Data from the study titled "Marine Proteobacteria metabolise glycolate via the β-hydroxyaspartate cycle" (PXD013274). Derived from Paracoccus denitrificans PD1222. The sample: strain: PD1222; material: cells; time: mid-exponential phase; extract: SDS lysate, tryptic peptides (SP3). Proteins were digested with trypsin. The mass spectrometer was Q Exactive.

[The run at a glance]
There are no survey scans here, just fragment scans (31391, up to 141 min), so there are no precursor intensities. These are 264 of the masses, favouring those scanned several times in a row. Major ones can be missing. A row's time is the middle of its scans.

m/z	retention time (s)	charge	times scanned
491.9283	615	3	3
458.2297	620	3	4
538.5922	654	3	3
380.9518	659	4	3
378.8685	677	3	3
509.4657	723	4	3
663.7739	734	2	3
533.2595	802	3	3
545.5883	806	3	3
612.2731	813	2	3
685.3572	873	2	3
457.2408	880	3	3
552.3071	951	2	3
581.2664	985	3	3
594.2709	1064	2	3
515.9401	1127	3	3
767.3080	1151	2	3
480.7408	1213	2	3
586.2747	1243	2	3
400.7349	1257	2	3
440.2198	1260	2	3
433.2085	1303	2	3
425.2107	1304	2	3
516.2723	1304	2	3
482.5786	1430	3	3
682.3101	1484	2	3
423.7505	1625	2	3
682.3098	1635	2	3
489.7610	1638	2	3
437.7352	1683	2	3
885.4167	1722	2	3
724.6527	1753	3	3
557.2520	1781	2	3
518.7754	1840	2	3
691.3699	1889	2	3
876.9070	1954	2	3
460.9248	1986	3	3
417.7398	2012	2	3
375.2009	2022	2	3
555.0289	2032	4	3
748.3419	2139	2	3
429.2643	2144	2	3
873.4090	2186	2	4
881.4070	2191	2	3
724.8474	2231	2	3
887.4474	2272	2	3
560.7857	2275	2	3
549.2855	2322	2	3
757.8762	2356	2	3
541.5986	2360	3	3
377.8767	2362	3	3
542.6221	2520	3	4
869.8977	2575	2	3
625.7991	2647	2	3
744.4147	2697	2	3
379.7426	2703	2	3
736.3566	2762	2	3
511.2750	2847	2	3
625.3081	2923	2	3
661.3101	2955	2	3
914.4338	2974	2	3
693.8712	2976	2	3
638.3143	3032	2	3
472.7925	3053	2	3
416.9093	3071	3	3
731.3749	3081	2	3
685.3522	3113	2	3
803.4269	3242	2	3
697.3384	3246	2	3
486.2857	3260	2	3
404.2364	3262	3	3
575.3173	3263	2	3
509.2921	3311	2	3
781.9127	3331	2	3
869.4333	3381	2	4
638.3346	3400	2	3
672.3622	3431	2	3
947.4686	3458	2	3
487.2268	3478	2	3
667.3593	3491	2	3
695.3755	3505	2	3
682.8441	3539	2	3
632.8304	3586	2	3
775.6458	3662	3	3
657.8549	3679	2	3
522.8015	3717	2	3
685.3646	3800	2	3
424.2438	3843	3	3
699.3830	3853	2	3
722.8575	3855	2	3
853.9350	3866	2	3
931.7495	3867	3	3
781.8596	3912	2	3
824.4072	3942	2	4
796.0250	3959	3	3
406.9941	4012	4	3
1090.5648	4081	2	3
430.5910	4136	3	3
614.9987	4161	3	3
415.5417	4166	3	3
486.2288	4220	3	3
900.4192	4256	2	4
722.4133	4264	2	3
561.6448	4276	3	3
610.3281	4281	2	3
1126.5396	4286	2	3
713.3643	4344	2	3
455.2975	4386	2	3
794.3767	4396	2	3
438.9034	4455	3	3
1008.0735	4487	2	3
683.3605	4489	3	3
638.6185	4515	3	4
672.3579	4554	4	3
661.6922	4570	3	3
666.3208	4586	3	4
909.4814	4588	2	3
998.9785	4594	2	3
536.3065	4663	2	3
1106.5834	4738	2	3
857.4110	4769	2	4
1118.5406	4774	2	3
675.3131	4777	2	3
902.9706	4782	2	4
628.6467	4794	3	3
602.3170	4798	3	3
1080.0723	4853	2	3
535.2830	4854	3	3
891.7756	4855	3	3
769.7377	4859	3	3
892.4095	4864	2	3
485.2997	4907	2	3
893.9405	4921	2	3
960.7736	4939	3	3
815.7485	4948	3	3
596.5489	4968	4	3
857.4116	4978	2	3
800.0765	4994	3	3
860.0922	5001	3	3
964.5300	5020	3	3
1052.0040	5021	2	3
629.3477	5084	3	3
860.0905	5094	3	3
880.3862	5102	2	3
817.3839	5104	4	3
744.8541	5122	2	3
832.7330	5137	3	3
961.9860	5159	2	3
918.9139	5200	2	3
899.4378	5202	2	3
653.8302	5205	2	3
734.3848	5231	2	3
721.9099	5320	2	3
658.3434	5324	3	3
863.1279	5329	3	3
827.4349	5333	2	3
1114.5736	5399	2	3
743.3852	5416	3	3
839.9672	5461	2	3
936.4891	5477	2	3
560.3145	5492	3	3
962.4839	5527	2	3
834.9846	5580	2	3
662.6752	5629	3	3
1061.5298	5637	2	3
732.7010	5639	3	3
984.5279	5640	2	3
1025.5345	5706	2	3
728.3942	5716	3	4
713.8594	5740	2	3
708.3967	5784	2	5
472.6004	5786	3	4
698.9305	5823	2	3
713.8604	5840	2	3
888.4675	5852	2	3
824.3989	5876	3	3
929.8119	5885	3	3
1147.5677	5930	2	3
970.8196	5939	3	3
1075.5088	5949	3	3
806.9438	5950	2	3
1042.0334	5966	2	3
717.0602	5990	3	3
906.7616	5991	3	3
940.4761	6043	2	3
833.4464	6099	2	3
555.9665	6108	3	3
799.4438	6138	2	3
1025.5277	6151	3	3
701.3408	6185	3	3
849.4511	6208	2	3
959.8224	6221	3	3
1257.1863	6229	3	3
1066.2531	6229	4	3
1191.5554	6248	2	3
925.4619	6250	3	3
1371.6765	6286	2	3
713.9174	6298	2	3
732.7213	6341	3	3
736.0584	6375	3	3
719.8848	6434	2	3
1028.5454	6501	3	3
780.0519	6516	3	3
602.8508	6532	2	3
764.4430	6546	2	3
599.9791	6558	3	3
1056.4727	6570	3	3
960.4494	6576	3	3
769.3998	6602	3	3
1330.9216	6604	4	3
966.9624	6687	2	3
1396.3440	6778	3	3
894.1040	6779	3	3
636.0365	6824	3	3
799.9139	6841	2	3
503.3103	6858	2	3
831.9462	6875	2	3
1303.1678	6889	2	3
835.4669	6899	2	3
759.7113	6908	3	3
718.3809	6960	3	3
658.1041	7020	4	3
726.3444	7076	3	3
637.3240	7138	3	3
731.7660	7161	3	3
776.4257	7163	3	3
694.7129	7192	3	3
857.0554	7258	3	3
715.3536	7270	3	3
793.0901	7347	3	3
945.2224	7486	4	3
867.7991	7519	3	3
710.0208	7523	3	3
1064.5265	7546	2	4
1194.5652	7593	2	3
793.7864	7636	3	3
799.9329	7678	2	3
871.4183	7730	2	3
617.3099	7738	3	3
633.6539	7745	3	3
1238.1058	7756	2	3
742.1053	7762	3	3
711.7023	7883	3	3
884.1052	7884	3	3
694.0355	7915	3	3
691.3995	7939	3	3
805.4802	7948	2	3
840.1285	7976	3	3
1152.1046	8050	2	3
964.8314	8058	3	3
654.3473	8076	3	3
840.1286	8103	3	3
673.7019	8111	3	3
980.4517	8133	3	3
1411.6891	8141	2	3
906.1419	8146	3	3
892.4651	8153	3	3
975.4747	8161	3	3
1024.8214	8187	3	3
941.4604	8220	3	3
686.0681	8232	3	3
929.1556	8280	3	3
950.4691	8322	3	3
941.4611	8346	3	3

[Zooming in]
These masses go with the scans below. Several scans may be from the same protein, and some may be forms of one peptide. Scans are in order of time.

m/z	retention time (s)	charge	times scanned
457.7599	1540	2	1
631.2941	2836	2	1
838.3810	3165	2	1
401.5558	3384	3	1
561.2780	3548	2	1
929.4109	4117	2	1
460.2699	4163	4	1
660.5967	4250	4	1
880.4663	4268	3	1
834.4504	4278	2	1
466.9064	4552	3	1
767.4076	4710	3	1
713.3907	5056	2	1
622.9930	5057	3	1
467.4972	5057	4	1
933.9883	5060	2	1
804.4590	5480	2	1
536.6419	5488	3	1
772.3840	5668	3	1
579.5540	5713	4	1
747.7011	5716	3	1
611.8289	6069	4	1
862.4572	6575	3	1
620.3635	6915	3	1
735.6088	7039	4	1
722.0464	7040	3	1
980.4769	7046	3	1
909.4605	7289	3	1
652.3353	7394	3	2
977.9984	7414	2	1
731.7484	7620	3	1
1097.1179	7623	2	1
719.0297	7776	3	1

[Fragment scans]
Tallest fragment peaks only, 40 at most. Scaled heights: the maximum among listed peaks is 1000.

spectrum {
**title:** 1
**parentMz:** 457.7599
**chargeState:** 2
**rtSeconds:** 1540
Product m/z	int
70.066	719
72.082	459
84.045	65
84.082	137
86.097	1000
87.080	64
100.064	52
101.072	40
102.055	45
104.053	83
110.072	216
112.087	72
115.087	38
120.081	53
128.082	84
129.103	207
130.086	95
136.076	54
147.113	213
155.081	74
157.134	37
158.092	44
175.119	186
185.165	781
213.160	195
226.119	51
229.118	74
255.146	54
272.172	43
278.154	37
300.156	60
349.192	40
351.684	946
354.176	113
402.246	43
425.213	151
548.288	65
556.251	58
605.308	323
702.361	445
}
Fragment ions: y1 +K at 147.113, y2 +M at 278.154, y3 +A at 349.192, y5 +AQ at 548.288, y6 +G at 605.308, y7 +P at 702.361, y7^2+ at 351.684, b2 +LV at 213.160, y1-H2O at 129.103, y1-NH3 at 130.086, a2 at 185.165, PG internal at 155.081, PGA internal at 226.119, PGAQ internal at 354.176, PGAQA internal at 425.213, imm. P at 70.066, imm. V at 72.082, imm. Q-NH3 at 84.045, imm. K-NH3 at 84.082, imm. L/I at 86.097, imm. Q at 101.072, imm. M at 104.053
Suggested sequence: LVPGAQAMK
Certainty: confident
Source protein: aminomethyltransferase (Pden_2348, A1B4J4)

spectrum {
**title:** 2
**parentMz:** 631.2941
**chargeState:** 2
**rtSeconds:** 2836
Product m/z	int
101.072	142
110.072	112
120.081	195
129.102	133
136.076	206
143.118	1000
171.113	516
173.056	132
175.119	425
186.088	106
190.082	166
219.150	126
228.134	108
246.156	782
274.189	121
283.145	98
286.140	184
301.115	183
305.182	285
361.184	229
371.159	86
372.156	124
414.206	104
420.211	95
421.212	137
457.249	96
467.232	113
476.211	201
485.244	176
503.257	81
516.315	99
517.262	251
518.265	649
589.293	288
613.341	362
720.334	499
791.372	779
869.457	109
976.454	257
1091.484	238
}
Fragment ions: y1 +R at 175.119, y2 +A at 246.156, y3 +D at 361.184, y4 +D at 476.211, y5 +L at 589.293, y6 +M at 720.334, y7 +A at 791.372, y9 +GQ at 976.454, y10 +D at 1091.484, b2 +GL at 171.113, b3 +D at 286.140, a2 at 143.118, DG internal at 173.056, GQ internal at 186.088, DGQ internal at 301.115, imm. Q at 101.072
Suggested sequence: GLDGQAMLDDAR
Certainty: confident
Source protein: TRAP dicarboxylate transporter-DctP subunit (Pden_3497, A1B7S3)

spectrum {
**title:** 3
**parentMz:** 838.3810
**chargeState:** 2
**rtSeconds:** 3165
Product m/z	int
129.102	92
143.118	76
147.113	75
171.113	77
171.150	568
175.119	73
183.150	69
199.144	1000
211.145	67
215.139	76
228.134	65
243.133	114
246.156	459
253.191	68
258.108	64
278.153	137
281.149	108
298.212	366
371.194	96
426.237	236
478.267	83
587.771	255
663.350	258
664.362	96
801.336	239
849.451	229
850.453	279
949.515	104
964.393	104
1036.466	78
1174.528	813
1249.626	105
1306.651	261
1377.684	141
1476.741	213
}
Fragment ions: y1 +R at 175.119, y2 +A at 246.156, y7 at 801.336, y8 +Y at 964.393, y10 +PL at 1174.528, y10^2+ at 587.771, b2 +LE at 243.133, b4 +AG at 371.194, a2 at 215.139, EAG internal at 258.108
Suggested sequence: LEAGMPLYGHDMDAR
Certainty: confident
Source protein: aminomethyltransferase (Pden_2348, A1B4J4)
Further peaks fit a co-eluting peptide: VVVAGDGQVSVGQTVMK (2+, m/z 837.45): y1 at 147.113, b2 at 199.144, y2 at 278.153, b3 at 298.212, y4 at 478.267, y6 at 663.350, y8 at 849.451

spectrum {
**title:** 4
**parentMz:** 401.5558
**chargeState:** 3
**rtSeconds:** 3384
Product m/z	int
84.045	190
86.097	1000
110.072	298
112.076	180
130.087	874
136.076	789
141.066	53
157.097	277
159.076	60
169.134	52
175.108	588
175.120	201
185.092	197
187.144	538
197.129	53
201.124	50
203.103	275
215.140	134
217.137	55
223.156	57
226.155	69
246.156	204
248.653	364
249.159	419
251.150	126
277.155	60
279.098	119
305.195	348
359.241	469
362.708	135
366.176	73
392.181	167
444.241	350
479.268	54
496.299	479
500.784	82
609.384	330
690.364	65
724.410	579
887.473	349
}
Fragment ions: y1 +R at 175.120, y2 +A at 246.156, y3 +L at 359.241, y4 +H at 496.299, y4^2+ at 248.653, y5 +L at 609.384, y5^2+ at 305.195, y6 +D at 724.410, y6^2+ at 362.708, y7 +Y at 887.473, y7^2+ at 444.241, y8^2+ +L at 500.784, b2 +TT at 203.103, y4-NH3 at 479.268, b2-H2O at 185.092, a2 at 175.108, TL-CO internal at 187.144, TL-H2O internal at 197.129, TL internal at 215.140, LH-CO internal at 223.156, LY-CO internal at 249.159, LH internal at 251.150, LY internal at 277.155, YD internal at 279.098, DLH internal at 366.176, LYD internal at 392.181, imm. L/I at 86.097, imm. H at 110.072, imm. Y at 136.076
Suggested sequence: TTLYDLHLAR
Certainty: confident
Source protein: aminomethyltransferase (Pden_2348, A1B4J4)

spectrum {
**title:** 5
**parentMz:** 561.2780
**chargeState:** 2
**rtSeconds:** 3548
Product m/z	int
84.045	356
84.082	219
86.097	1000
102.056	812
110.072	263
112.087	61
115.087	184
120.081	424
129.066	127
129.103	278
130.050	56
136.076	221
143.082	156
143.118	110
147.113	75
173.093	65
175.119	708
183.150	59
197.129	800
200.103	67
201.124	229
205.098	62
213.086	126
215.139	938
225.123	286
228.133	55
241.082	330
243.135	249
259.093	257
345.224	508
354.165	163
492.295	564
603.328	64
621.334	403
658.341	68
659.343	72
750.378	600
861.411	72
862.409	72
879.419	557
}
Fragment ions: y1 +R at 175.119, y3 +GL at 345.224, y4 +F at 492.295, y5 +E at 621.334, y6 +E at 750.378, y7 +E at 879.419, b2 +EL at 243.135, y5-H2O at 603.328, y7-H2O at 861.411, b2-H2O at 225.123, b3-H2O at 354.165, a1 at 102.056, a2 at 215.139, FG internal at 205.098, EE-H2O internal at 241.082, EE internal at 259.093, imm. E-H2O at 84.045, imm. L/I at 86.097, imm. R-NH3 at 112.087, imm. F at 120.081, y7-H2O isotope at 862.409
Suggested sequence: ELEEEFGLR
Certainty: confident
Source protein: NUDIX hydrolase (Pden_0058, A1AY31)

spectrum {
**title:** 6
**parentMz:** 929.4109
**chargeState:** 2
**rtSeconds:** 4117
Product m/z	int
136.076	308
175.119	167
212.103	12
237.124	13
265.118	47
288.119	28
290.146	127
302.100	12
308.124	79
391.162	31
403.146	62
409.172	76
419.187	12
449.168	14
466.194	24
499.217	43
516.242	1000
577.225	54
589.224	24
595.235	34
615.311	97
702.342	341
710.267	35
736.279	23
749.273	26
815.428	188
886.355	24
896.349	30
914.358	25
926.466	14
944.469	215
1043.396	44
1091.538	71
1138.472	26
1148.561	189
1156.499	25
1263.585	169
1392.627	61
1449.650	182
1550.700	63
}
Fragment ions: y1 +R at 175.119, y2 +D at 290.146, y3 +E at 419.187, y4 +P at 516.242, y5 +V at 615.311, y6 +S at 702.342, y7 +I at 815.428, y8 +E at 944.469, y9 +F at 1091.538, y10 +G at 1148.561, y11 +D at 1263.585, y12 +E at 1392.627, y13 +G at 1449.650, y14 +T at 1550.700, b3 +SGY at 308.124, b4 +T at 409.172, b5 +G at 466.194, b6 +E at 595.235, b7 +D at 710.267, b9 +GF at 914.358, b10 +E at 1043.396, y4-NH3 at 499.217, y8-H2O at 926.466, b4-H2O at 391.162, b6-H2O at 577.225, b8-H2O at 749.273, b9-H2O at 896.349, b11-H2O at 1138.472, a9 at 886.355, YT-CO internal at 237.124, YT internal at 265.118, TGE internal at 288.119, GED internal at 302.100, TGED internal at 403.146, EDGF internal at 449.168, imm. Y at 136.076
Suggested sequence: SGYTGEDGFEISVPEDR
Certainty: confident
Source protein: aminomethyltransferase (Pden_2348, A1B4J4)

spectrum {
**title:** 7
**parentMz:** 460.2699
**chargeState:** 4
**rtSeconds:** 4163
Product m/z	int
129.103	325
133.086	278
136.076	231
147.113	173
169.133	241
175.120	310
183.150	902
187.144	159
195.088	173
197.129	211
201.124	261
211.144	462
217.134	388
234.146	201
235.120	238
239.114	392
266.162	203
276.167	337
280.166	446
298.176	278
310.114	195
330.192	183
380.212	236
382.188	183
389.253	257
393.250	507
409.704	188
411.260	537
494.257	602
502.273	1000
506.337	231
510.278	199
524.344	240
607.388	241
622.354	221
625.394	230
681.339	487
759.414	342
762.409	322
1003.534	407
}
Fragment ions: y1 +K at 147.113, y4 +PSY at 494.257, y5 +K at 622.354, y6 +H at 759.414, y6^2+ at 380.212, y8 +PF at 1003.534, y8^2+ at 502.273, b2 +IP at 211.144, b4 +VT at 411.260, b5 +I at 524.344, b6 +T at 625.394, y1-H2O at 129.103, b4-H2O at 393.250, b5-H2O at 506.337, b6-H2O at 607.388, a2 at 183.150, PV-CO internal at 169.133, PV internal at 197.129, VT internal at 201.124, HK internal at 266.162, PVT-H2O internal at 280.166, PVT internal at 298.176, PFH internal at 382.188, imm. Y at 136.076
Suggested sequence: IPVTITPLPFHKPSYK
Certainty: confident
Source protein: aminomethyltransferase (Pden_2348, A1B4J4)

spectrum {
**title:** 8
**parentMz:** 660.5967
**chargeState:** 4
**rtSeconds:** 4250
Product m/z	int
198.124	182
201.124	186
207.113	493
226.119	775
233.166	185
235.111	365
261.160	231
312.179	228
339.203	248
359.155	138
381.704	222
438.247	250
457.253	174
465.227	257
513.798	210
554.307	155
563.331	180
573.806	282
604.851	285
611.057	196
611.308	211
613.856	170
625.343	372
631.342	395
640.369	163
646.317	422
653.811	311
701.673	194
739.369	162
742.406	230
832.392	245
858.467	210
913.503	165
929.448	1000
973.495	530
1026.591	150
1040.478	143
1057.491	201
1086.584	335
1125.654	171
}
Fragment ions: y6 at 646.317, y7 +W at 832.392, y8 +P at 929.448, y8^2+ at 465.227, b10 at 913.503, b10^2+ at 457.253, b11 +I at 1026.591, b11^2+ at 513.798, b12 +V at 1125.654, b12^2+ at 563.331, b13^2+ +T at 613.856, b16^2+ +AEG at 742.406, y9-NH3 at 1040.478, b13-H2O^2+ at 604.851, b14-H2O^2+ at 640.369, TAEG internal at 359.155
Suggested sequence: VGGVVHHGAVIVTAEGVQPWGGLEDR
Certainty: fairly confident
Source protein: Mth938-like domain-containing protein (Pden_1414, A1B1X1)

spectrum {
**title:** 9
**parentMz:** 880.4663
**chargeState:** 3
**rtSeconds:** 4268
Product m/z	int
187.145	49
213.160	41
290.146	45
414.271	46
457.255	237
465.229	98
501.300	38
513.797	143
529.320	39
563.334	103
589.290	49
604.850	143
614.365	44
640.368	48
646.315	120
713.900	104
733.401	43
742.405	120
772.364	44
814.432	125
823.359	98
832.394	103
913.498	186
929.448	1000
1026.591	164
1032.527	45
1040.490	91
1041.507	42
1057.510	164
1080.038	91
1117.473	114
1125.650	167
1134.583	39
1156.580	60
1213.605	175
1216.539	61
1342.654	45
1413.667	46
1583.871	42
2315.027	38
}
The same neutral mass as scan 8, in a different charge state and at about the same time. Recurring here: scan 8's b11^2+, b12, b12^2+, b16^2+, y6, y7, y8 and y8^2+.
Fragment ions: y2 +DR at 290.146, y5 +GLE at 589.290, y6 +G at 646.315, y7 +W at 832.394, y8 +P at 929.448, y8^2+ at 465.229, y9 +Q at 1057.510, y10 +V at 1156.580, y11 +G at 1213.605, y12 +E at 1342.654, y13 +A at 1413.667, b9 at 814.432, b10 +V at 913.498, b10^2+ at 457.255, b11 +I at 1026.591, b11^2+ at 513.797, b12 +V at 1125.650, b12^2+ at 563.334, b15^2+ +TAE at 713.900, b16^2+ +G at 742.405, y9-NH3 at 1040.490, b13-H2O^2+ at 604.850, b14-H2O^2+ at 640.368, b16-H2O^2+ at 733.401, VI internal at 213.160
Suggested sequence: VGGVVHHGAVIVTAEGVQPWGGLEDR
Certainty: fairly confident
Source protein: Mth938-like domain-containing protein (Pden_1414, A1B1X1)

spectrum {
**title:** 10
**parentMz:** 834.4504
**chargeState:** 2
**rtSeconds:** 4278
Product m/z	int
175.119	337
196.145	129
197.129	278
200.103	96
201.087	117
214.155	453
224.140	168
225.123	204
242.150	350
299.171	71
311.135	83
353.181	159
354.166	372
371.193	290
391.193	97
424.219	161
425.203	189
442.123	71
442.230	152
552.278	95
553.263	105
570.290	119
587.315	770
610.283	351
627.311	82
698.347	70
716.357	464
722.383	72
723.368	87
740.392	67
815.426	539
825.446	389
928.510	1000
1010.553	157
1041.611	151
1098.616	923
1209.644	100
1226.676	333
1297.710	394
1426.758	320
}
Fragment ions: y1 +R at 175.119, y3 +TD at 391.193, y5 +PV at 587.315, y6 +E at 716.357, y7 +V at 815.426, y8 +L at 928.510, y10 +GI at 1098.616, y11 +Q at 1226.676, y12 +A at 1297.710, y13 +E at 1426.758, b2 +QL at 242.150, b3 +E at 371.193, b4 +A at 442.230, b5 +Q at 570.290, b6 +G at 627.311, b7 +I at 740.392, y6-H2O at 698.347, y11-NH3 at 1209.644, b2-H2O at 224.140, b2-NH3 at 225.123, b3-H2O at 353.181, b3-NH3 at 354.166, b4-H2O at 424.219, b4-NH3 at 425.203, b5-H2O at 552.278, b5-NH3 at 553.263, b6-NH3 at 610.283, b7-H2O at 722.383, b7-NH3 at 723.368, a2 at 214.155, precursor-H2O^2+ at 825.446, PV internal at 197.129, AQ internal at 200.103, EA internal at 201.087, QGI internal at 299.171
Suggested sequence: QLEAQGILVEPVTDR
Certainty: confident
Source protein: aminomethyltransferase (Pden_2348, A1B4J4)

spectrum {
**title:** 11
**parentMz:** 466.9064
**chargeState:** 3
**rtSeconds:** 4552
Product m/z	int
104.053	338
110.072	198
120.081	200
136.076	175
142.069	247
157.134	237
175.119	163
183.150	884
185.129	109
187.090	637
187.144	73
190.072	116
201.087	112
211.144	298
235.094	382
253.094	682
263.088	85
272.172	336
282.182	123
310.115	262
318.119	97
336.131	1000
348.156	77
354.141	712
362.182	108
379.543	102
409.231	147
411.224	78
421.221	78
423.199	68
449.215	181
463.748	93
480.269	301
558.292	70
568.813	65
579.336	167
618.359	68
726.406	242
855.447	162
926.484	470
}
Fragment ions: y1 +R at 175.119, y2 +P at 272.172, y3 +H at 409.231, y4 +A at 480.269, y5 +V at 579.336, y6 +F at 726.406, y7 +E at 855.447, y8 +A at 926.484, y8^2+ at 463.748, y10^2+ +PI at 568.813, y10^3+ at 379.543, b2 +MM at 263.088, a2 at 235.094, PIA internal at 282.182, AEF internal at 348.156, PIAE internal at 411.224, PIAEF internal at 558.292, imm. M at 104.053, imm. H at 110.072, imm. F at 120.081
Suggested sequence: MMPIAEFVAHPR
Certainty: confident
Source protein: NUDIX hydrolase (Pden_0058, A1AY31)

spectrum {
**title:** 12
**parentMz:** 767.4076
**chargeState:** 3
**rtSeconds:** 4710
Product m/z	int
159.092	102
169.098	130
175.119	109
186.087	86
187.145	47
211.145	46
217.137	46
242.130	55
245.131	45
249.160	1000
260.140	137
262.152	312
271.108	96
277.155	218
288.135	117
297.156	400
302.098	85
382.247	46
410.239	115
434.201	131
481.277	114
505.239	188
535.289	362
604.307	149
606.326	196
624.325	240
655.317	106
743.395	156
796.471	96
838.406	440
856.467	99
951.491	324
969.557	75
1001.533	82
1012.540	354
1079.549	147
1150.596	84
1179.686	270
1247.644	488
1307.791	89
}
Fragment ions: y5 at 535.289, y6 +A at 606.326, y7 +H at 743.395, y8 +L at 856.467, y9 +L at 969.557, y11 +PL at 1179.686, y12 +K at 1307.791, y15^2+ +GQV at 796.471, y19^2+ at 1012.540, b2 +YL at 277.155, a2 at 249.160, APAG internal at 297.156, GDE internal at 302.098
Suggested sequence: YLGDEMGQVKPLLLHAPAGYK
Certainty: fairly confident
Source protein: TRAP dicarboxylate transporter-DctP subunit (Pden_3497, A1B7S3)
Further peaks fit a co-eluting peptide: WTPAQLAYVAGDSR (2+, m/z 767.89): y1 at 175.119, y2 at 262.152, b2 at 288.135, y4 at 434.201, y5 at 505.239, y6 at 604.307, y8 at 838.406, y9 at 951.491, y10 at 1079.549, y12 at 1247.644

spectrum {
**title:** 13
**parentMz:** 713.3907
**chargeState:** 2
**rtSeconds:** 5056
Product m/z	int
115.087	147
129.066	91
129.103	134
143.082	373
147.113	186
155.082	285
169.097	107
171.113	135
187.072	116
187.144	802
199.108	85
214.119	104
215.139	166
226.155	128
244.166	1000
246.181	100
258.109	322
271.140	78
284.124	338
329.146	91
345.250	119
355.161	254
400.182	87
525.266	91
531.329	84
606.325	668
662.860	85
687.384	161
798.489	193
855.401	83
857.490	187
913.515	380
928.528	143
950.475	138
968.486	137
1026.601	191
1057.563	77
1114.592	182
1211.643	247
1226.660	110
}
Fragment ions: y1 +K at 147.113, y2 +P at 244.166, y6 at 687.384, y8 +GL at 857.490, y9 +A at 928.528, y10 +E at 1057.563, y11 +G at 1114.592, y12 +P at 1211.643, y12^2+ at 606.325, b2 +TL at 215.139, y1-H2O at 129.103, y2-H2O at 226.155, a2 at 187.144, AG internal at 129.066, PG internal at 155.082, GL internal at 171.113, GE internal at 187.072, GEA internal at 258.109, PGE internal at 284.124, PGEA internal at 355.161, PGEAGL internal at 525.266
Suggested sequence: TLPGEAGLGWSIPK
Certainty: confident
Source protein: aminomethyltransferase (Pden_2348, A1B4J4)

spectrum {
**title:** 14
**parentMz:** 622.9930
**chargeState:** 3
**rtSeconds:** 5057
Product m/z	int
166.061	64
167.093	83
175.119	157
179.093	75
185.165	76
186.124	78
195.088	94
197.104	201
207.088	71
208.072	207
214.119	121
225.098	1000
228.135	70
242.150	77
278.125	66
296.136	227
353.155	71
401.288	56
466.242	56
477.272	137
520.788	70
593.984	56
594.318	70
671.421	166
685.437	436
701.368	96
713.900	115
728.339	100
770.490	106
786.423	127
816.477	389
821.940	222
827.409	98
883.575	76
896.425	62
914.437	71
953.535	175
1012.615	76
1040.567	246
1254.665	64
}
Fragment ions: y1 +R at 175.119, y3 +IL at 401.288, y6 +GQV at 685.437, y7 +M at 816.477, y8 +H at 953.535, y8^2+ at 477.272, y9 +S at 1040.567, y9^2+ at 520.788, y11 +DV at 1254.665, y12^2+ +F at 701.368, y14^2+ +GL at 786.423, y15^2+ +A at 821.940, y16^3+ +H at 593.984, b2 +SH at 225.098, b3 +A at 296.136, b4 +G at 353.155, b5 +L at 466.242, b7 +FD at 728.339, b8 +V at 827.409, b9 +S at 914.437, b2-H2O at 207.088, b3-H2O at 278.125, b9-H2O at 896.425, a2 at 197.104, AGL internal at 242.150, y16^3+ isotope at 594.318
Suggested sequence: SHAGLFDVSHMGQVILR
Certainty: confident
Source protein: aminomethyltransferase (Pden_2348, A1B4J4)
Further peaks fit a co-eluting peptide: GAVNVGDELEIVGIRPTK (3+, m/z 623.01): b3 at 228.135, y6 at 671.421, y7 at 770.490, y8 at 883.575, y9 at 1012.615

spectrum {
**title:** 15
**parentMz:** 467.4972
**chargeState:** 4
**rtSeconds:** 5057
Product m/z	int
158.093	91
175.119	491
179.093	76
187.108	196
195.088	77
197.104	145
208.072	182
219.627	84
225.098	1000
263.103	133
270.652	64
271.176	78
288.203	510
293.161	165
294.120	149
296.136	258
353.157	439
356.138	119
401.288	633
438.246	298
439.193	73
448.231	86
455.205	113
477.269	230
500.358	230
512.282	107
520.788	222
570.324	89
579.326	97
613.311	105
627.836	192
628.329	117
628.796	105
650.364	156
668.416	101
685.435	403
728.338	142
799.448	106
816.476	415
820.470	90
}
The same neutral mass as scan 14, in a different charge state and at about the same time. The peaks in common include scan 14's b4, b7, y1, y3, y6, y7, y8^2+ and y9^2+.
Fragment ions: y1 +R at 175.119, y2 +L at 288.203, y3 +I at 401.288, y4 +V at 500.358, y6 +GQ at 685.435, y7 +M at 816.476, y8^2+ +H at 477.269, y9^2+ +S at 520.788, y10^2+ +V at 570.324, y11^2+ +D at 627.836, b2 +SH at 225.098, b3 +A at 296.136, b4 +G at 353.157, b6 +LF at 613.311, b7 +D at 728.338, y1-NH3 at 158.093, y2-NH3 at 271.176, y6-NH3 at 668.416, y7-NH3 at 799.448, b5-H2O at 448.231, a2 at 197.104, VS internal at 187.108, FD internal at 263.103, SHM internal at 356.138, DVSH internal at 439.193, VSHM internal at 455.205
Suggested sequence: SHAGLFDVSHMGQVILR
Certainty: confident
Source protein: aminomethyltransferase (Pden_2348, A1B4J4)

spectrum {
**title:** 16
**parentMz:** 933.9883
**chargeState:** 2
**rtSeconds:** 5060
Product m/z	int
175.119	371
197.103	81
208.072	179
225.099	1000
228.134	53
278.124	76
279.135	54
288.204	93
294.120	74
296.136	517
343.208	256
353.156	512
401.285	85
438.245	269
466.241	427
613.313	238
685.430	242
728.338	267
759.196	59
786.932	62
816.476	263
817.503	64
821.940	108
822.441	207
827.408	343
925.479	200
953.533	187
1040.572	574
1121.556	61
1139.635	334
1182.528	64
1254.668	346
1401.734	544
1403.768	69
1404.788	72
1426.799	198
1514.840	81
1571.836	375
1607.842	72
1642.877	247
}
The same neutral mass as scan 15, in a different charge state and at about the same time. The peaks in common include scan 15's b4, b6, b7, y1, y2, y3, y6 and y7.
Fragment ions: y1 +R at 175.119, y2 +L at 288.204, y3 +I at 401.285, y6 +GQV at 685.430, y7 +M at 816.476, y8 +H at 953.533, y9 +S at 1040.572, y10 +V at 1139.635, y11 +D at 1254.668, y12 +F at 1401.734, y14 +GL at 1571.836, y15 +A at 1642.877, y15^2+ at 821.940, b2 +SH at 225.099, b3 +A at 296.136, b4 +G at 353.156, b5 +L at 466.241, b6 +F at 613.313, b7 +D at 728.338, b8 +V at 827.408, b11 +SHM at 1182.528, b3-H2O at 278.124, a2 at 197.103, a5 at 438.245, precursor-NH3^2+ at 925.479, QV internal at 228.134, y15^2+ isotope at 822.441
Suggested sequence: SHAGLFDVSHMGQVILR
Certainty: confident
Source protein: aminomethyltransferase (Pden_2348, A1B4J4)

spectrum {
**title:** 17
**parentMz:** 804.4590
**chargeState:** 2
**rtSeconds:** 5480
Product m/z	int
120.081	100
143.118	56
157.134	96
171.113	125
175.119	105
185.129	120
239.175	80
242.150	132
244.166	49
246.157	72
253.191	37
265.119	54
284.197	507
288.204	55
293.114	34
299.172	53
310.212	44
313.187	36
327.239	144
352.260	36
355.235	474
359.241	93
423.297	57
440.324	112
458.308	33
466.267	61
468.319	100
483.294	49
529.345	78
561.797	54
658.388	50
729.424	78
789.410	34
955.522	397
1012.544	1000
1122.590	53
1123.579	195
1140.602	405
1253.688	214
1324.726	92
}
Fragment ions: y1 +R at 175.119, y2 +A at 246.157, y3 +L at 359.241, y4 +V at 458.308, y5 +A at 529.345, y6 +E at 658.388, y7 +A at 729.424, y9 +PE at 955.522, y10 +G at 1012.544, y11 +Q at 1140.602, y12 +L at 1253.688, y13 +A at 1324.726, b2 +GL at 171.113, b3 +L at 284.197, b4 +A at 355.235, b5 +L at 468.319, y11-H2O at 1122.590, y11-NH3 at 1123.579, y11-H2O^2+ at 561.797, a2 at 143.118, a4 at 327.239, a5 at 440.324, LA-CO internal at 157.134, LA internal at 185.129, LQ internal at 242.150, LQG internal at 299.172, ALQ internal at 313.187
Suggested sequence: GLLALQGPEAEAVLAR
Certainty: confident
Source protein: aminomethyltransferase (Pden_2348, A1B4J4)

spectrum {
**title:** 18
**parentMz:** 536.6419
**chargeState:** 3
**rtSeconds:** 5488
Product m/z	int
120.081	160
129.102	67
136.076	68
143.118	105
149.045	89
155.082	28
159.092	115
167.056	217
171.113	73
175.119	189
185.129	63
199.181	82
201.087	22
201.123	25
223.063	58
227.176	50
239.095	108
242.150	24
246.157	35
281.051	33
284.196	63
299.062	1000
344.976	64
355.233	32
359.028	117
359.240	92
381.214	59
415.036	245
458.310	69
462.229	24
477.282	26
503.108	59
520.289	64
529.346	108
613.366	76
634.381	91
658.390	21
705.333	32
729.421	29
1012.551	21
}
The same neutral mass as scan 17, at another charge and at about the same time. The peaks in common include scan 17's y1, y2, y3, y4, y5, y6, y7 and y10.
Fragment ions: y1 +R at 175.119, y2 +A at 246.157, y3 +L at 359.240, y4 +V at 458.310, y5 +A at 529.346, y6 +E at 658.390, y7 +A at 729.421, y10 +GPE at 1012.551, b2 +GL at 171.113, b3 +L at 284.196, b4 +A at 355.233, a2 at 143.118
Suggested sequence: GLLALQGPEAEAVLAR
Certainty: confident
Source protein: aminomethyltransferase (Pden_2348, A1B4J4)

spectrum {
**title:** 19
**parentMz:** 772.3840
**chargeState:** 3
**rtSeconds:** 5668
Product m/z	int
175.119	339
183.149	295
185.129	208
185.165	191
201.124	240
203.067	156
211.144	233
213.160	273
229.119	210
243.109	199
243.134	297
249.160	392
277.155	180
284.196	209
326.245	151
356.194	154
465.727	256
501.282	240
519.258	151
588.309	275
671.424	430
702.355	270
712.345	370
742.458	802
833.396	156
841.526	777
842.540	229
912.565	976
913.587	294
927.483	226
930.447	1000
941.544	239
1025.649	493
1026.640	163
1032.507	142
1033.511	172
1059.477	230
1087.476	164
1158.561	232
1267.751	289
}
Fragment ions: y1 +R at 175.119, y5 at 501.282, y6 +S at 588.309, y7 +N at 702.355, y8 +M at 833.396, y9 +P at 930.447, y9^2+ at 465.727, y11 +VE at 1158.561, b2 +AL at 185.129, b10 at 927.483
Suggested sequence: ALTAALEEAGVMVEPMNSPSAAR
Certainty: fairly confident
Source protein: Mth938-like domain-containing protein (Pden_1414, A1B1X1)

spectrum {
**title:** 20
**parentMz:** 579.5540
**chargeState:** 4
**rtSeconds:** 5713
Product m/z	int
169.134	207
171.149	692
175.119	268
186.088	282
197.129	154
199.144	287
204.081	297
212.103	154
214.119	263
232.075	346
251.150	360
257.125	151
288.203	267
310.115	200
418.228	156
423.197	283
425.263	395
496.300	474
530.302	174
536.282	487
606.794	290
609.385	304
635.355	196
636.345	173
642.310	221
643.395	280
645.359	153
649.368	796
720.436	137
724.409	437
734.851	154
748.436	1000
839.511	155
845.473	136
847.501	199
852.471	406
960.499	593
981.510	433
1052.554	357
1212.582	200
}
Fragment ions: y1 +R at 175.119, y2 +L at 288.203, y3 +H at 425.263, y4 +A at 496.300, y5 +I at 609.385, y6 +D at 724.409, y7 +Q at 852.471, y8 +E at 981.510, y9 +A at 1052.554, y10 +C[+57.0215] at 1212.582, y10^2+ at 606.794, y11^2+ +A at 642.310, y13^2+ +NA at 734.851, b3 +GDH at 310.115, b4 +L at 423.197, b4^2+ at 212.103, b5 +L at 536.282, b6 +L at 649.368, b7 +V at 748.436, b8 +V at 847.501, y7-NH3^2+ at 418.228, a7 at 720.436, VV-CO internal at 171.149, NA internal at 186.088, VV internal at 199.144, AC[+57.0215]-CO internal at 204.081, VN internal at 214.119, AC[+57.0215] internal at 232.075, HL internal at 251.150, NAA internal at 257.125
Suggested sequence: GDHLLLVVNAAC[+57.0215]AEQDIAHLR
Certainty: confident
Source protein: aminomethyltransferase (Pden_2348, A1B4J4)

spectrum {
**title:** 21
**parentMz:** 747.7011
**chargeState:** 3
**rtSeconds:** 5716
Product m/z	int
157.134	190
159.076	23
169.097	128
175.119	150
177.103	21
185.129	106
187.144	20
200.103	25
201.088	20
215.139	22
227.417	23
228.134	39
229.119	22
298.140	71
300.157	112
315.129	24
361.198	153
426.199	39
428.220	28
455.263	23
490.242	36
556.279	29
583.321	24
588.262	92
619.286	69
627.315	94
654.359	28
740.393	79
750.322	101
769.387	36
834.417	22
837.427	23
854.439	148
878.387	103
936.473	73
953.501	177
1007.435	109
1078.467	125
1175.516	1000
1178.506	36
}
Fragment ions: y1 +R at 175.119, y2 +W at 361.198, y3 +E at 490.242, y4 +E at 619.286, y5 +M at 750.322, y6 +Q at 878.387, y7 +E at 1007.435, y8 +A at 1078.467, y9 +P at 1175.516, y9^2+ at 588.262, b2 +AL at 185.129, b3 +D at 300.157, b5 +AG at 428.220, b7 +AQ at 627.315, b8 +I at 740.393, b9 +N at 854.439, b10 +V at 953.501, b10-NH3 at 936.473, a2 at 157.134, PA internal at 169.097, AQ internal at 200.103, AE internal at 201.088, IN internal at 228.134, LD internal at 229.119, PAE internal at 298.140, DAGA internal at 315.129, PAEQ internal at 426.199, QINV internal at 455.263
Suggested sequence: ALDAGAQINVIPAEQMEEWR
Certainty: confident
Source protein: TRAP dicarboxylate transporter-DctP subunit (Pden_3497, A1B7S3)

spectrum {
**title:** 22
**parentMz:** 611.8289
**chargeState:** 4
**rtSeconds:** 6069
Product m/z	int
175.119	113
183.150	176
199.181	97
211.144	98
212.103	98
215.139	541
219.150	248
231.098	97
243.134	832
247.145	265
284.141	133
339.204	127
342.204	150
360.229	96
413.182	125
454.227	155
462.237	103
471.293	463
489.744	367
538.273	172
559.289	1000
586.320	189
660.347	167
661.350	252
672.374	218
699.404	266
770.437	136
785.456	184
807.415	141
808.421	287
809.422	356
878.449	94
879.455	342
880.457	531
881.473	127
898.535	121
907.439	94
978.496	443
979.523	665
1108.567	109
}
Fragment ions: y3 +WEK at 462.237, y4 +P at 559.289, y5 +I at 672.374, y6 +L at 785.456, y7 +I at 898.535, b8 at 907.439, b8^2+ at 454.227, b9^2+ +A at 489.744, b10^2+ +P at 538.273, b16-NH3^2+ at 878.449, a8 at 879.455, PLQ internal at 339.204, PWE internal at 413.182
Suggested sequence: VHHFLSADAPLQTEILIPWEK
Certainty: fairly confident
Source protein: TRAP dicarboxylate transporter-DctP subunit (Pden_3497, A1B7S3)
Further peaks fit a co-eluting peptide: FVILGGAMGDTALDPAGVK (3+, m/z 611.32): b2 at 247.145, b3 at 360.229, y5 at 471.293, y6 at 586.320, y7 at 699.404

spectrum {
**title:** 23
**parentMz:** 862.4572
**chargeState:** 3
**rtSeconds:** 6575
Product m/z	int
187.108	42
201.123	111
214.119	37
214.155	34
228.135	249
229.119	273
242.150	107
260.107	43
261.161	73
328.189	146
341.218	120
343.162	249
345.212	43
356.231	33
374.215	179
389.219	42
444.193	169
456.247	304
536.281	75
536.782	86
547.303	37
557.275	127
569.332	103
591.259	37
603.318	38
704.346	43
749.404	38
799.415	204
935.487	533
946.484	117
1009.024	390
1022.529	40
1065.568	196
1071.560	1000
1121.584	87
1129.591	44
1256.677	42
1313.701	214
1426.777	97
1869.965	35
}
Fragment ions: y3 +QAR at 374.215, y6 +LFD at 749.404, y9 +PPQ at 1071.560, y9^2+ at 536.281, y11 +GK at 1256.677, y12 +G at 1313.701, y13 +L at 1426.777, y17 at 1869.965, y17^2+ at 935.487, y18^2+ +F at 1009.024, y19^2+ +L at 1065.568, y20^2+ +Q at 1129.591, b2 +ID at 229.119, b3 +V at 328.189, b4 +Q at 456.247, b5 +L at 569.332, a2 at 201.123, QL-CO internal at 214.155, VQ internal at 228.135, QL internal at 242.150, MQ internal at 260.107, LF internal at 261.161, VQL internal at 341.218, DVQ internal at 343.162, LGGK internal at 356.231, QLF internal at 389.219, PSMQ internal at 444.193, PSMQL internal at 557.275, y9^2+ isotope at 536.782
Suggested sequence: IDVQLFPSMQLGGKPPQLFDQAR
Certainty: confident
Source protein: TRAP dicarboxylate transporter-DctP subunit (Pden_3497, A1B7S3)

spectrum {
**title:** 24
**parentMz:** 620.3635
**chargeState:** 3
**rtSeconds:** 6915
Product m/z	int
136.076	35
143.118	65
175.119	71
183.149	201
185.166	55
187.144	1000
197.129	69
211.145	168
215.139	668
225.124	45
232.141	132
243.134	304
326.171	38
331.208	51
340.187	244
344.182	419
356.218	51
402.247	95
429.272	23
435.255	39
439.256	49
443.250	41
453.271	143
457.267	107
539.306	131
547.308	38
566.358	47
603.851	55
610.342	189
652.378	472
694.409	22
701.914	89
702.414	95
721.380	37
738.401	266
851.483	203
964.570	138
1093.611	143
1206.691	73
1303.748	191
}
Fragment ions: y1 +R at 175.119, y2 +G at 232.141, y3 +V at 331.208, y4 +A at 402.247, y5 +H at 539.306, y6 +A at 610.342, y7 +Q at 738.401, y8 +L at 851.483, y9 +L at 964.570, y10 +E at 1093.611, y10^2+ at 547.308, y11 +L at 1206.691, y11^2+ at 603.851, y12 +P at 1303.748, y12^2+ at 652.378, y13^2+ +V at 701.914, b2 +TL at 215.139, b3 +E at 344.182, b4 +I at 457.267, y7-NH3 at 721.380, b2-H2O at 197.129, b3-H2O at 326.171, b4-H2O at 439.256, a2 at 187.144, a4 at 429.272, PL-CO internal at 183.149, PL internal at 211.145, LE-H2O internal at 225.124, LE internal at 243.134, PLE internal at 340.187, LEI internal at 356.218, PLEL internal at 453.271, PLELL internal at 566.358, PLELLQ internal at 694.409, y13^2+ isotope at 702.414
Suggested sequence: TLEIVPLELLQAHAVGR
Certainty: confident
Source protein: DUF2237 domain-containing protein (Pden_1262, A1B1H3)

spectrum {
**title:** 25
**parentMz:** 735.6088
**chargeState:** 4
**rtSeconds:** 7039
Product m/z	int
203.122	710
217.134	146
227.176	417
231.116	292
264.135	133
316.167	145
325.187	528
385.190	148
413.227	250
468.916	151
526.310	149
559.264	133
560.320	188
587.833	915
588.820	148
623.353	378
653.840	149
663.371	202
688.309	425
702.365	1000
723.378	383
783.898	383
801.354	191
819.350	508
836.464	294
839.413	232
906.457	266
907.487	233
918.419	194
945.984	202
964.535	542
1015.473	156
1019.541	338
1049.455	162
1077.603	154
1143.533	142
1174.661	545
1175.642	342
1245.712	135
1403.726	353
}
Fragment ions: y3 +HTR at 413.227, y4 +L at 526.310, y5 +H at 663.371, y7 +NE at 906.457, y8 +L at 1019.541, y11^2+ +MGV at 653.840, y12 +P at 1403.726, y12^2+ at 702.365, y13^2+ +Y at 783.898, y16^2+ +PVQ at 945.984, b2 +MV at 231.116, b8 at 918.419, b9 +M at 1049.455, y14-NH3^2+ at 839.413, a2 at 203.122, PFA internal at 316.167, PVQ internal at 325.187, PMGV internal at 385.190, PFAGW internal at 559.264, PFAGWE internal at 688.309
Suggested sequence: MVPFAGWEMPVQYPMGVLNEHLHTR
Certainty: confident
Source protein: aminomethyltransferase (Pden_2348, A1B4J4)

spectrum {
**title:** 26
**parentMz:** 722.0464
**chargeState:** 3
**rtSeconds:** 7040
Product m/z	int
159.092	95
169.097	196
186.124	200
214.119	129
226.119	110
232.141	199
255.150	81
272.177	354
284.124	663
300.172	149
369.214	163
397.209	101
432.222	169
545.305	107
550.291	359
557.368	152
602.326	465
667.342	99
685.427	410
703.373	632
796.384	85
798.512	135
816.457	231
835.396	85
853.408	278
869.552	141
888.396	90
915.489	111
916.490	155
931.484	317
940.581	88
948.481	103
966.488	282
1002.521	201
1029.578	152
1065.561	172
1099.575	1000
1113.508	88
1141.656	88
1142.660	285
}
Fragment ions: y2 +GR at 232.141, y4 +AE at 432.222, y5 +L at 545.305, y6 +G at 602.326, y7 +T at 703.373, y8 +I at 816.457, y9 +D at 931.484, y10 +A at 1002.521, y11 +P at 1099.575, y11^2+ at 550.291, b8 at 667.342, b9 +E at 796.384, b10 +G at 853.408, b11 +L at 966.488, b12 +V at 1065.561, b10-H2O at 835.396, b11-H2O at 948.481, PA internal at 169.097, PGA internal at 226.119, PAD internal at 284.124, PADI internal at 397.209
Suggested sequence: GPGAAEALEGLVPADITGLAEGR
Certainty: confident
Source protein: aminomethyltransferase (Pden_2348, A1B4J4)
Further peaks fit a co-eluting peptide: NVETESDLPGALAALGAPSILK (3+, m/z 722.73): b2 at 214.119, y5 at 557.368, y7 at 685.427, y8 at 798.512, b8 at 888.396, y10 at 940.581, b11 at 1113.508

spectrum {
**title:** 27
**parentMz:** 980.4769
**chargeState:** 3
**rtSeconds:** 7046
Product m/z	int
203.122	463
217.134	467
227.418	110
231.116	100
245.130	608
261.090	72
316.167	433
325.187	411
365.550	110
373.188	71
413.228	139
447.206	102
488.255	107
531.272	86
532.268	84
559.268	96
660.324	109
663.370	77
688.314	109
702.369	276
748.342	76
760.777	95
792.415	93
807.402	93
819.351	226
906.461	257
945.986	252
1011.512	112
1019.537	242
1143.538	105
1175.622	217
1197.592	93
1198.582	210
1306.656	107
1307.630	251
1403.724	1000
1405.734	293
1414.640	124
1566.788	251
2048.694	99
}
The same neutral mass as scan 25, in a different charge state and at about the same time. Recurring here: that scan's b2, y3, y5, y7, y8, y12, y12^2+ and y16^2+.
Fragment ions: y3 +HTR at 413.228, y5 +HL at 663.370, y6 +E at 792.415, y7 +N at 906.461, y8 +L at 1019.537, y10 +GV at 1175.622, y11 +M at 1306.656, y12 +P at 1403.724, y12^2+ at 702.369, y13 +Y at 1566.788, y16^2+ +PVQ at 945.986, y17^2+ +M at 1011.512, y20^2+ +GWE at 1197.592, b2 +MV at 231.116, a2 at 203.122, PF-CO internal at 217.134, PF internal at 245.130, EM internal at 261.090, PFA internal at 316.167, PVQ internal at 325.187, PFAG internal at 373.188, PVQY internal at 488.255, PFAGW internal at 559.268, PFAGWE internal at 688.314
Suggested sequence: MVPFAGWEMPVQYPMGVLNEHLHTR
Certainty: confident
Source protein: aminomethyltransferase (Pden_2348, A1B4J4)

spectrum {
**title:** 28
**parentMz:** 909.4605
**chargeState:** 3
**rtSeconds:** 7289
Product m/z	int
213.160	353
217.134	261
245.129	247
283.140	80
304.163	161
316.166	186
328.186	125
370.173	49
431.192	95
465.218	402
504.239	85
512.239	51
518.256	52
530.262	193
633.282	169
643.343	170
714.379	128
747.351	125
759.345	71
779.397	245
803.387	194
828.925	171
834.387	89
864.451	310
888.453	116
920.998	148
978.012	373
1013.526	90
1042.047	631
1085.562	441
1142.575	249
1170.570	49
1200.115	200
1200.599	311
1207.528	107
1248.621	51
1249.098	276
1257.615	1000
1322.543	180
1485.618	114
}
Fragment ions: y2 +ER at 304.163, y4 +AE at 504.239, y5 +E at 633.282, y7 +RV at 888.453, y14^2+ at 779.397, y15^2+ +V at 828.925, y16^2+ +A at 864.451, y17^2+ +L at 920.998, y18^2+ +N at 978.012, y19^2+ +A at 1013.526, y20^2+ +G at 1042.047, y21^2+ +S at 1085.562, y22^2+ +N at 1142.575, y23^2+ +D at 1200.115, y24^2+ +D at 1257.615, b2 +VI at 213.160, b3 +D at 328.186, y10-NH3 at 1170.570, y24-H2O^2+ at 1248.621, y24-NH3^2+ at 1249.098
Suggested sequence: VIDDNSGANLAVLAGEALDRVEAEER
Certainty: confident
Source protein: TRAP dicarboxylate transporter-DctP subunit (Pden_3497, A1B7S3)

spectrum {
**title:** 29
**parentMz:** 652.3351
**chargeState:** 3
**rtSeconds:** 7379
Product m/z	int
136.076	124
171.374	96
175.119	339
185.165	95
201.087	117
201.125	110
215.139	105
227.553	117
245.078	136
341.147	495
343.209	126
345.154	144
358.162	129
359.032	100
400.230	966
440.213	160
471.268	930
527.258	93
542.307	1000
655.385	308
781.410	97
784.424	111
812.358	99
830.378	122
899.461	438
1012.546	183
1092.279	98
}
Fragment ions: y1 +R at 175.119, y3 +PA at 343.209, y4 +G at 400.230, y5 +A at 471.268, y6 +A at 542.307, y7 +L at 655.385, y8 +E at 784.424, y9 +D at 899.461, y10 +L at 1012.546, b9 at 830.378, b9-H2O at 812.358, DE internal at 245.078, PGAD internal at 341.147, LDE internal at 358.162, PGADV internal at 440.213
Suggested sequence: EGGFPGADVILDELAAGPAR
Certainty: confident
Source protein: aminomethyltransferase (Pden_2348, A1B4J4)

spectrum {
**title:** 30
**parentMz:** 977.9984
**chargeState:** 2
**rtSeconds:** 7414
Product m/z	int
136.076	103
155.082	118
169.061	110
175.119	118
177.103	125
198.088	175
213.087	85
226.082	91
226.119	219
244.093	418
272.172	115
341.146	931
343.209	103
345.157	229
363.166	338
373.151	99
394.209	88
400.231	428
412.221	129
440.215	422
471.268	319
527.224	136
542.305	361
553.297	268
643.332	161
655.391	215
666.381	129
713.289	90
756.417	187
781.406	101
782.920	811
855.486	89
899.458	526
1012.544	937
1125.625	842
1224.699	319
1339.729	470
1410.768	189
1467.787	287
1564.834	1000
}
The same neutral mass as scan 29, at another charge. Recurring here: scan 29's y1, y3, y4, y5, y6, y7, y9 and y10.
Fragment ions: y1 +R at 175.119, y3 +PA at 343.209, y4 +G at 400.231, y5 +A at 471.268, y6 +A at 542.305, y7 +L at 655.391, y9 +DE at 899.458, y10 +L at 1012.544, y11 +I at 1125.625, y12 +V at 1224.699, y13 +D at 1339.729, y14 +A at 1410.768, y15 +G at 1467.787, y16 +P at 1564.834, y16^2+ at 782.920, b3 +EGG at 244.093, b2-H2O at 169.061, b3-H2O at 226.082, b4-H2O at 373.151, b6-H2O at 527.224, b8-H2O at 713.289, PG internal at 155.082, PGA internal at 226.119, PGAD internal at 341.146, PGADV internal at 440.215, PGADVI internal at 553.297
Suggested sequence: EGGFPGADVILDELAAGPAR
Certainty: confident
Source protein: aminomethyltransferase (Pden_2348, A1B4J4)

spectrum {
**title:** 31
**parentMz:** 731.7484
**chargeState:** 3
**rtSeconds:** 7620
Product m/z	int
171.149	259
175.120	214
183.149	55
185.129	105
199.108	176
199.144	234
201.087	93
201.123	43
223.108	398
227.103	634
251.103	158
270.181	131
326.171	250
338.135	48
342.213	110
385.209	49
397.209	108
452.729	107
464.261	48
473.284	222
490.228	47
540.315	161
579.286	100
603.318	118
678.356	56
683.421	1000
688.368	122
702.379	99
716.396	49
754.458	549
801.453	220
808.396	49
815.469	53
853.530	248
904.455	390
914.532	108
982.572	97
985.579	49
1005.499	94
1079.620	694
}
Fragment ions: y1 +R at 175.120, y5 at 473.284, y7 +PI at 683.421, y7^2+ at 342.213, y8 +A at 754.458, y9 +V at 853.530, y10 +E at 982.572, y11 +P at 1079.620, y11^2+ at 540.315, b2 +VV at 199.144, b3 +A at 270.181, b7 at 688.368, b8 +L at 801.453, b9 +L at 914.532, b10 +A at 985.579, a2 at 171.149, AL internal at 185.129, EP-CO internal at 199.108, AE internal at 201.087, EP internal at 227.103, PEV internal at 326.171, AEAL internal at 385.209, PEVA internal at 397.209
Suggested sequence: VVAFAEALLAEPEVAPIGLGAR
Certainty: confident
Source protein: aminomethyltransferase (Pden_2348, A1B4J4)

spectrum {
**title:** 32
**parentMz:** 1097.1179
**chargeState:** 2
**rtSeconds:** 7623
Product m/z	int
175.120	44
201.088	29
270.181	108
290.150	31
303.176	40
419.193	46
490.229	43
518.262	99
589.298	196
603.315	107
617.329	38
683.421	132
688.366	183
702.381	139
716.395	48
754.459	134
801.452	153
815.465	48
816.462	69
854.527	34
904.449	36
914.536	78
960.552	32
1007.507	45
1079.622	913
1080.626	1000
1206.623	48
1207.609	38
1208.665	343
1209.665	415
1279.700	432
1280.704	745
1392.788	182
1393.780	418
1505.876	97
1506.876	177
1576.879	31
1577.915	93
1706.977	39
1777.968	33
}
The same neutral mass as scan 31, in a different charge state and at about the same time. Recurring here: that scan's b3, b7, b8, b9, y1, y7, y8 and y11.
Fragment ions: y1 +R at 175.120, y3 +GA at 303.176, y7 at 683.421, y8 +A at 754.459, y11 +PEV at 1079.622, y12 +E at 1208.665, y13 +A at 1279.700, y14 +L at 1392.788, y15 +L at 1505.876, b3 +VVA at 270.181, b6 +FAE at 617.329, b7 +A at 688.366, b8 +L at 801.452, b9 +L at 914.536, b18 at 1777.968, AE internal at 201.088, AFA internal at 290.150, AFAE internal at 419.193, y11 isotope at 1080.626, y12 isotope at 1209.665, y15 isotope at 1506.876
Suggested sequence: VVAFAEALLAEPEVAPIGLGAR
Certainty: confident
Source protein: aminomethyltransferase (Pden_2348, A1B4J4)

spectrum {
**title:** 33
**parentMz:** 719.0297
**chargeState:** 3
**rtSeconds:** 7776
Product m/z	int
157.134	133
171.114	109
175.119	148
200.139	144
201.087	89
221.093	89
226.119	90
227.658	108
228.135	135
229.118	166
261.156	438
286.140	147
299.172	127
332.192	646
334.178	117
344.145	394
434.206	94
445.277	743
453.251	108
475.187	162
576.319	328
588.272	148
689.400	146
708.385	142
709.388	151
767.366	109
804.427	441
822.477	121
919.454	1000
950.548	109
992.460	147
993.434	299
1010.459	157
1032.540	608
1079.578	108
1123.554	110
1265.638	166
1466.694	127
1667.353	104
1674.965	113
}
Fragment ions: y2 +NK at 261.156, y3 +A at 332.192, y4 +I at 445.277, y5 +M at 576.319, y6 +L at 689.400, y7 +D at 804.427, y8 +D at 919.454, y9 +L at 1032.540, b2 +YG at 221.093, b3 +L at 334.178, b7 at 767.366, b10 +EGG at 1010.459, b11 +I at 1123.554, b14 +LDD at 1466.694, b10-H2O at 992.460, b10-NH3 at 993.434, GL internal at 171.114, AE internal at 201.087, GGI internal at 228.135, LD internal at 229.118, IAN internal at 299.172, LDD internal at 344.145, FTNA internal at 434.206, DDLM internal at 475.187
Suggested sequence: YGLFTNAEGGILDDLMIANK
Certainty: confident
Source protein: aminomethyltransferase (Pden_2348, A1B4J4)

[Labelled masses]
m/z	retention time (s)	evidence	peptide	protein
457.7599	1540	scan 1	LVPGAQAMK	aminomethyltransferase (A1B4J4)
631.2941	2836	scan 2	GLDGQAMLDDAR	TRAP dicarboxylate transporter-DctP subunit (A1B7S3)
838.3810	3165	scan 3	LEAGMPLYGHDMDAR	aminomethyltransferase (A1B4J4)
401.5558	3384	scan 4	TTLYDLHLAR	aminomethyltransferase (A1B4J4)
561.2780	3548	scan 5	ELEEEFGLR	NUDIX hydrolase (A1AY31)
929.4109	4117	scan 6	SGYTGEDGFEISVPEDR	aminomethyltransferase (A1B4J4)
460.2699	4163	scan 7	IPVTITPLPFHKPSYK	aminomethyltransferase (A1B4J4)
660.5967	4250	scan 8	VGGVVHHGAVIVTAEGVQPWGGLEDR	Mth938-like domain-containing protein (A1B1X1)
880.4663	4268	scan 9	VGGVVHHGAVIVTAEGVQPWGGLEDR	Mth938-like domain-containing protein (A1B1X1)
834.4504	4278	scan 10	QLEAQGILVEPVTDR	aminomethyltransferase (A1B4J4)
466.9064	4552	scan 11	MMPIAEFVAHPR	NUDIX hydrolase (A1AY31)
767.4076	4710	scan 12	YLGDEMGQVKPLLLHAPAGYK	TRAP dicarboxylate transporter-DctP subunit (A1B7S3)
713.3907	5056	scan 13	TLPGEAGLGWSIPK	aminomethyltransferase (A1B4J4)
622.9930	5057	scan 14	SHAGLFDVSHMGQVILR	aminomethyltransferase (A1B4J4)
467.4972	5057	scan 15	SHAGLFDVSHMGQVILR	aminomethyltransferase (A1B4J4)
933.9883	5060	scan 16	SHAGLFDVSHMGQVILR	aminomethyltransferase (A1B4J4)
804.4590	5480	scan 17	GLLALQGPEAEAVLAR	aminomethyltransferase (A1B4J4)
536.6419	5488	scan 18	GLLALQGPEAEAVLAR	aminomethyltransferase (A1B4J4)
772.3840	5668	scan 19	ALTAALEEAGVMVEPMNSPSAAR	Mth938-like domain-containing protein (A1B1X1)
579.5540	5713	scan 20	GDHLLLVVNAAC[+57.0215]AEQDIAHLR	aminomethyltransferase (A1B4J4)
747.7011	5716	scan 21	ALDAGAQINVIPAEQMEEWR	TRAP dicarboxylate transporter-DctP subunit (A1B7S3)
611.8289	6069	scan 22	VHHFLSADAPLQTEILIPWEK	TRAP dicarboxylate transporter-DctP subunit (A1B7S3)
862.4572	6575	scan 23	IDVQLFPSMQLGGKPPQLFDQAR	TRAP dicarboxylate transporter-DctP subunit (A1B7S3)
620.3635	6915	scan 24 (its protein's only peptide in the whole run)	TLEIVPLELLQAHAVGR	DUF2237 domain-containing protein (A1B1H3) (rests on one peptide)
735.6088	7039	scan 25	MVPFAGWEMPVQYPMGVLNEHLHTR	aminomethyltransferase (A1B4J4)
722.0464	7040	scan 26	GPGAAEALEGLVPADITGLAEGR	aminomethyltransferase (A1B4J4)
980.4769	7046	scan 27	MVPFAGWEMPVQYPMGVLNEHLHTR	aminomethyltransferase (A1B4J4)
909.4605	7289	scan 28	VIDDNSGANLAVLAGEALDRVEAEER	TRAP dicarboxylate transporter-DctP subunit (A1B7S3)
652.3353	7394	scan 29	EGGFPGADVILDELAAGPAR	aminomethyltransferase (A1B4J4)
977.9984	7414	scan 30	EGGFPGADVILDELAAGPAR	aminomethyltransferase (A1B4J4)
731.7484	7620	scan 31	VVAFAEALLAEPEVAPIGLGAR	aminomethyltransferase (A1B4J4)
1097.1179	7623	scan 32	VVAFAEALLAEPEVAPIGLGAR	aminomethyltransferase (A1B4J4)
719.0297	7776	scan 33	YGLFTNAEGGILDDLMIANK	aminomethyltransferase (A1B4J4)

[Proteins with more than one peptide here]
- Scans 1, 3, 4, 6, 7, 10, 13, 14, 15, 16, 17, 18, 20, 25, 26, 27, 29, 30, 31, 32 and 33: 15 peptides of aminomethyltransferase (Pden_2348, A1B4J4). These scans cover residues 7-16, 20-84, 87-167, 186-224, 229-257, 266-285 and 354-369 of its 370 residues.
- Scans 2, 12, 21, 22, 23 and 28: 6 peptides of TRAP dicarboxylate transporter-DctP subunit (Pden_3497, A1B7S3). These scans cover residues 27-47, 57-79, 126-146, 256-281, 284-303 and 321-332 of its 341 residues.
- Scans 5 and 11: 2 peptides of NUDIX hydrolase (Pden_0058, A1AY31). These scans cover residues 97-105 and 152-163 of its 183 residues.
- Scans 8, 9 and 19: 2 peptides of Mth938-like domain-containing protein (Pden_1414, A1B1X1). These scans cover residues 25-50 and 77-99 of its 118 residues.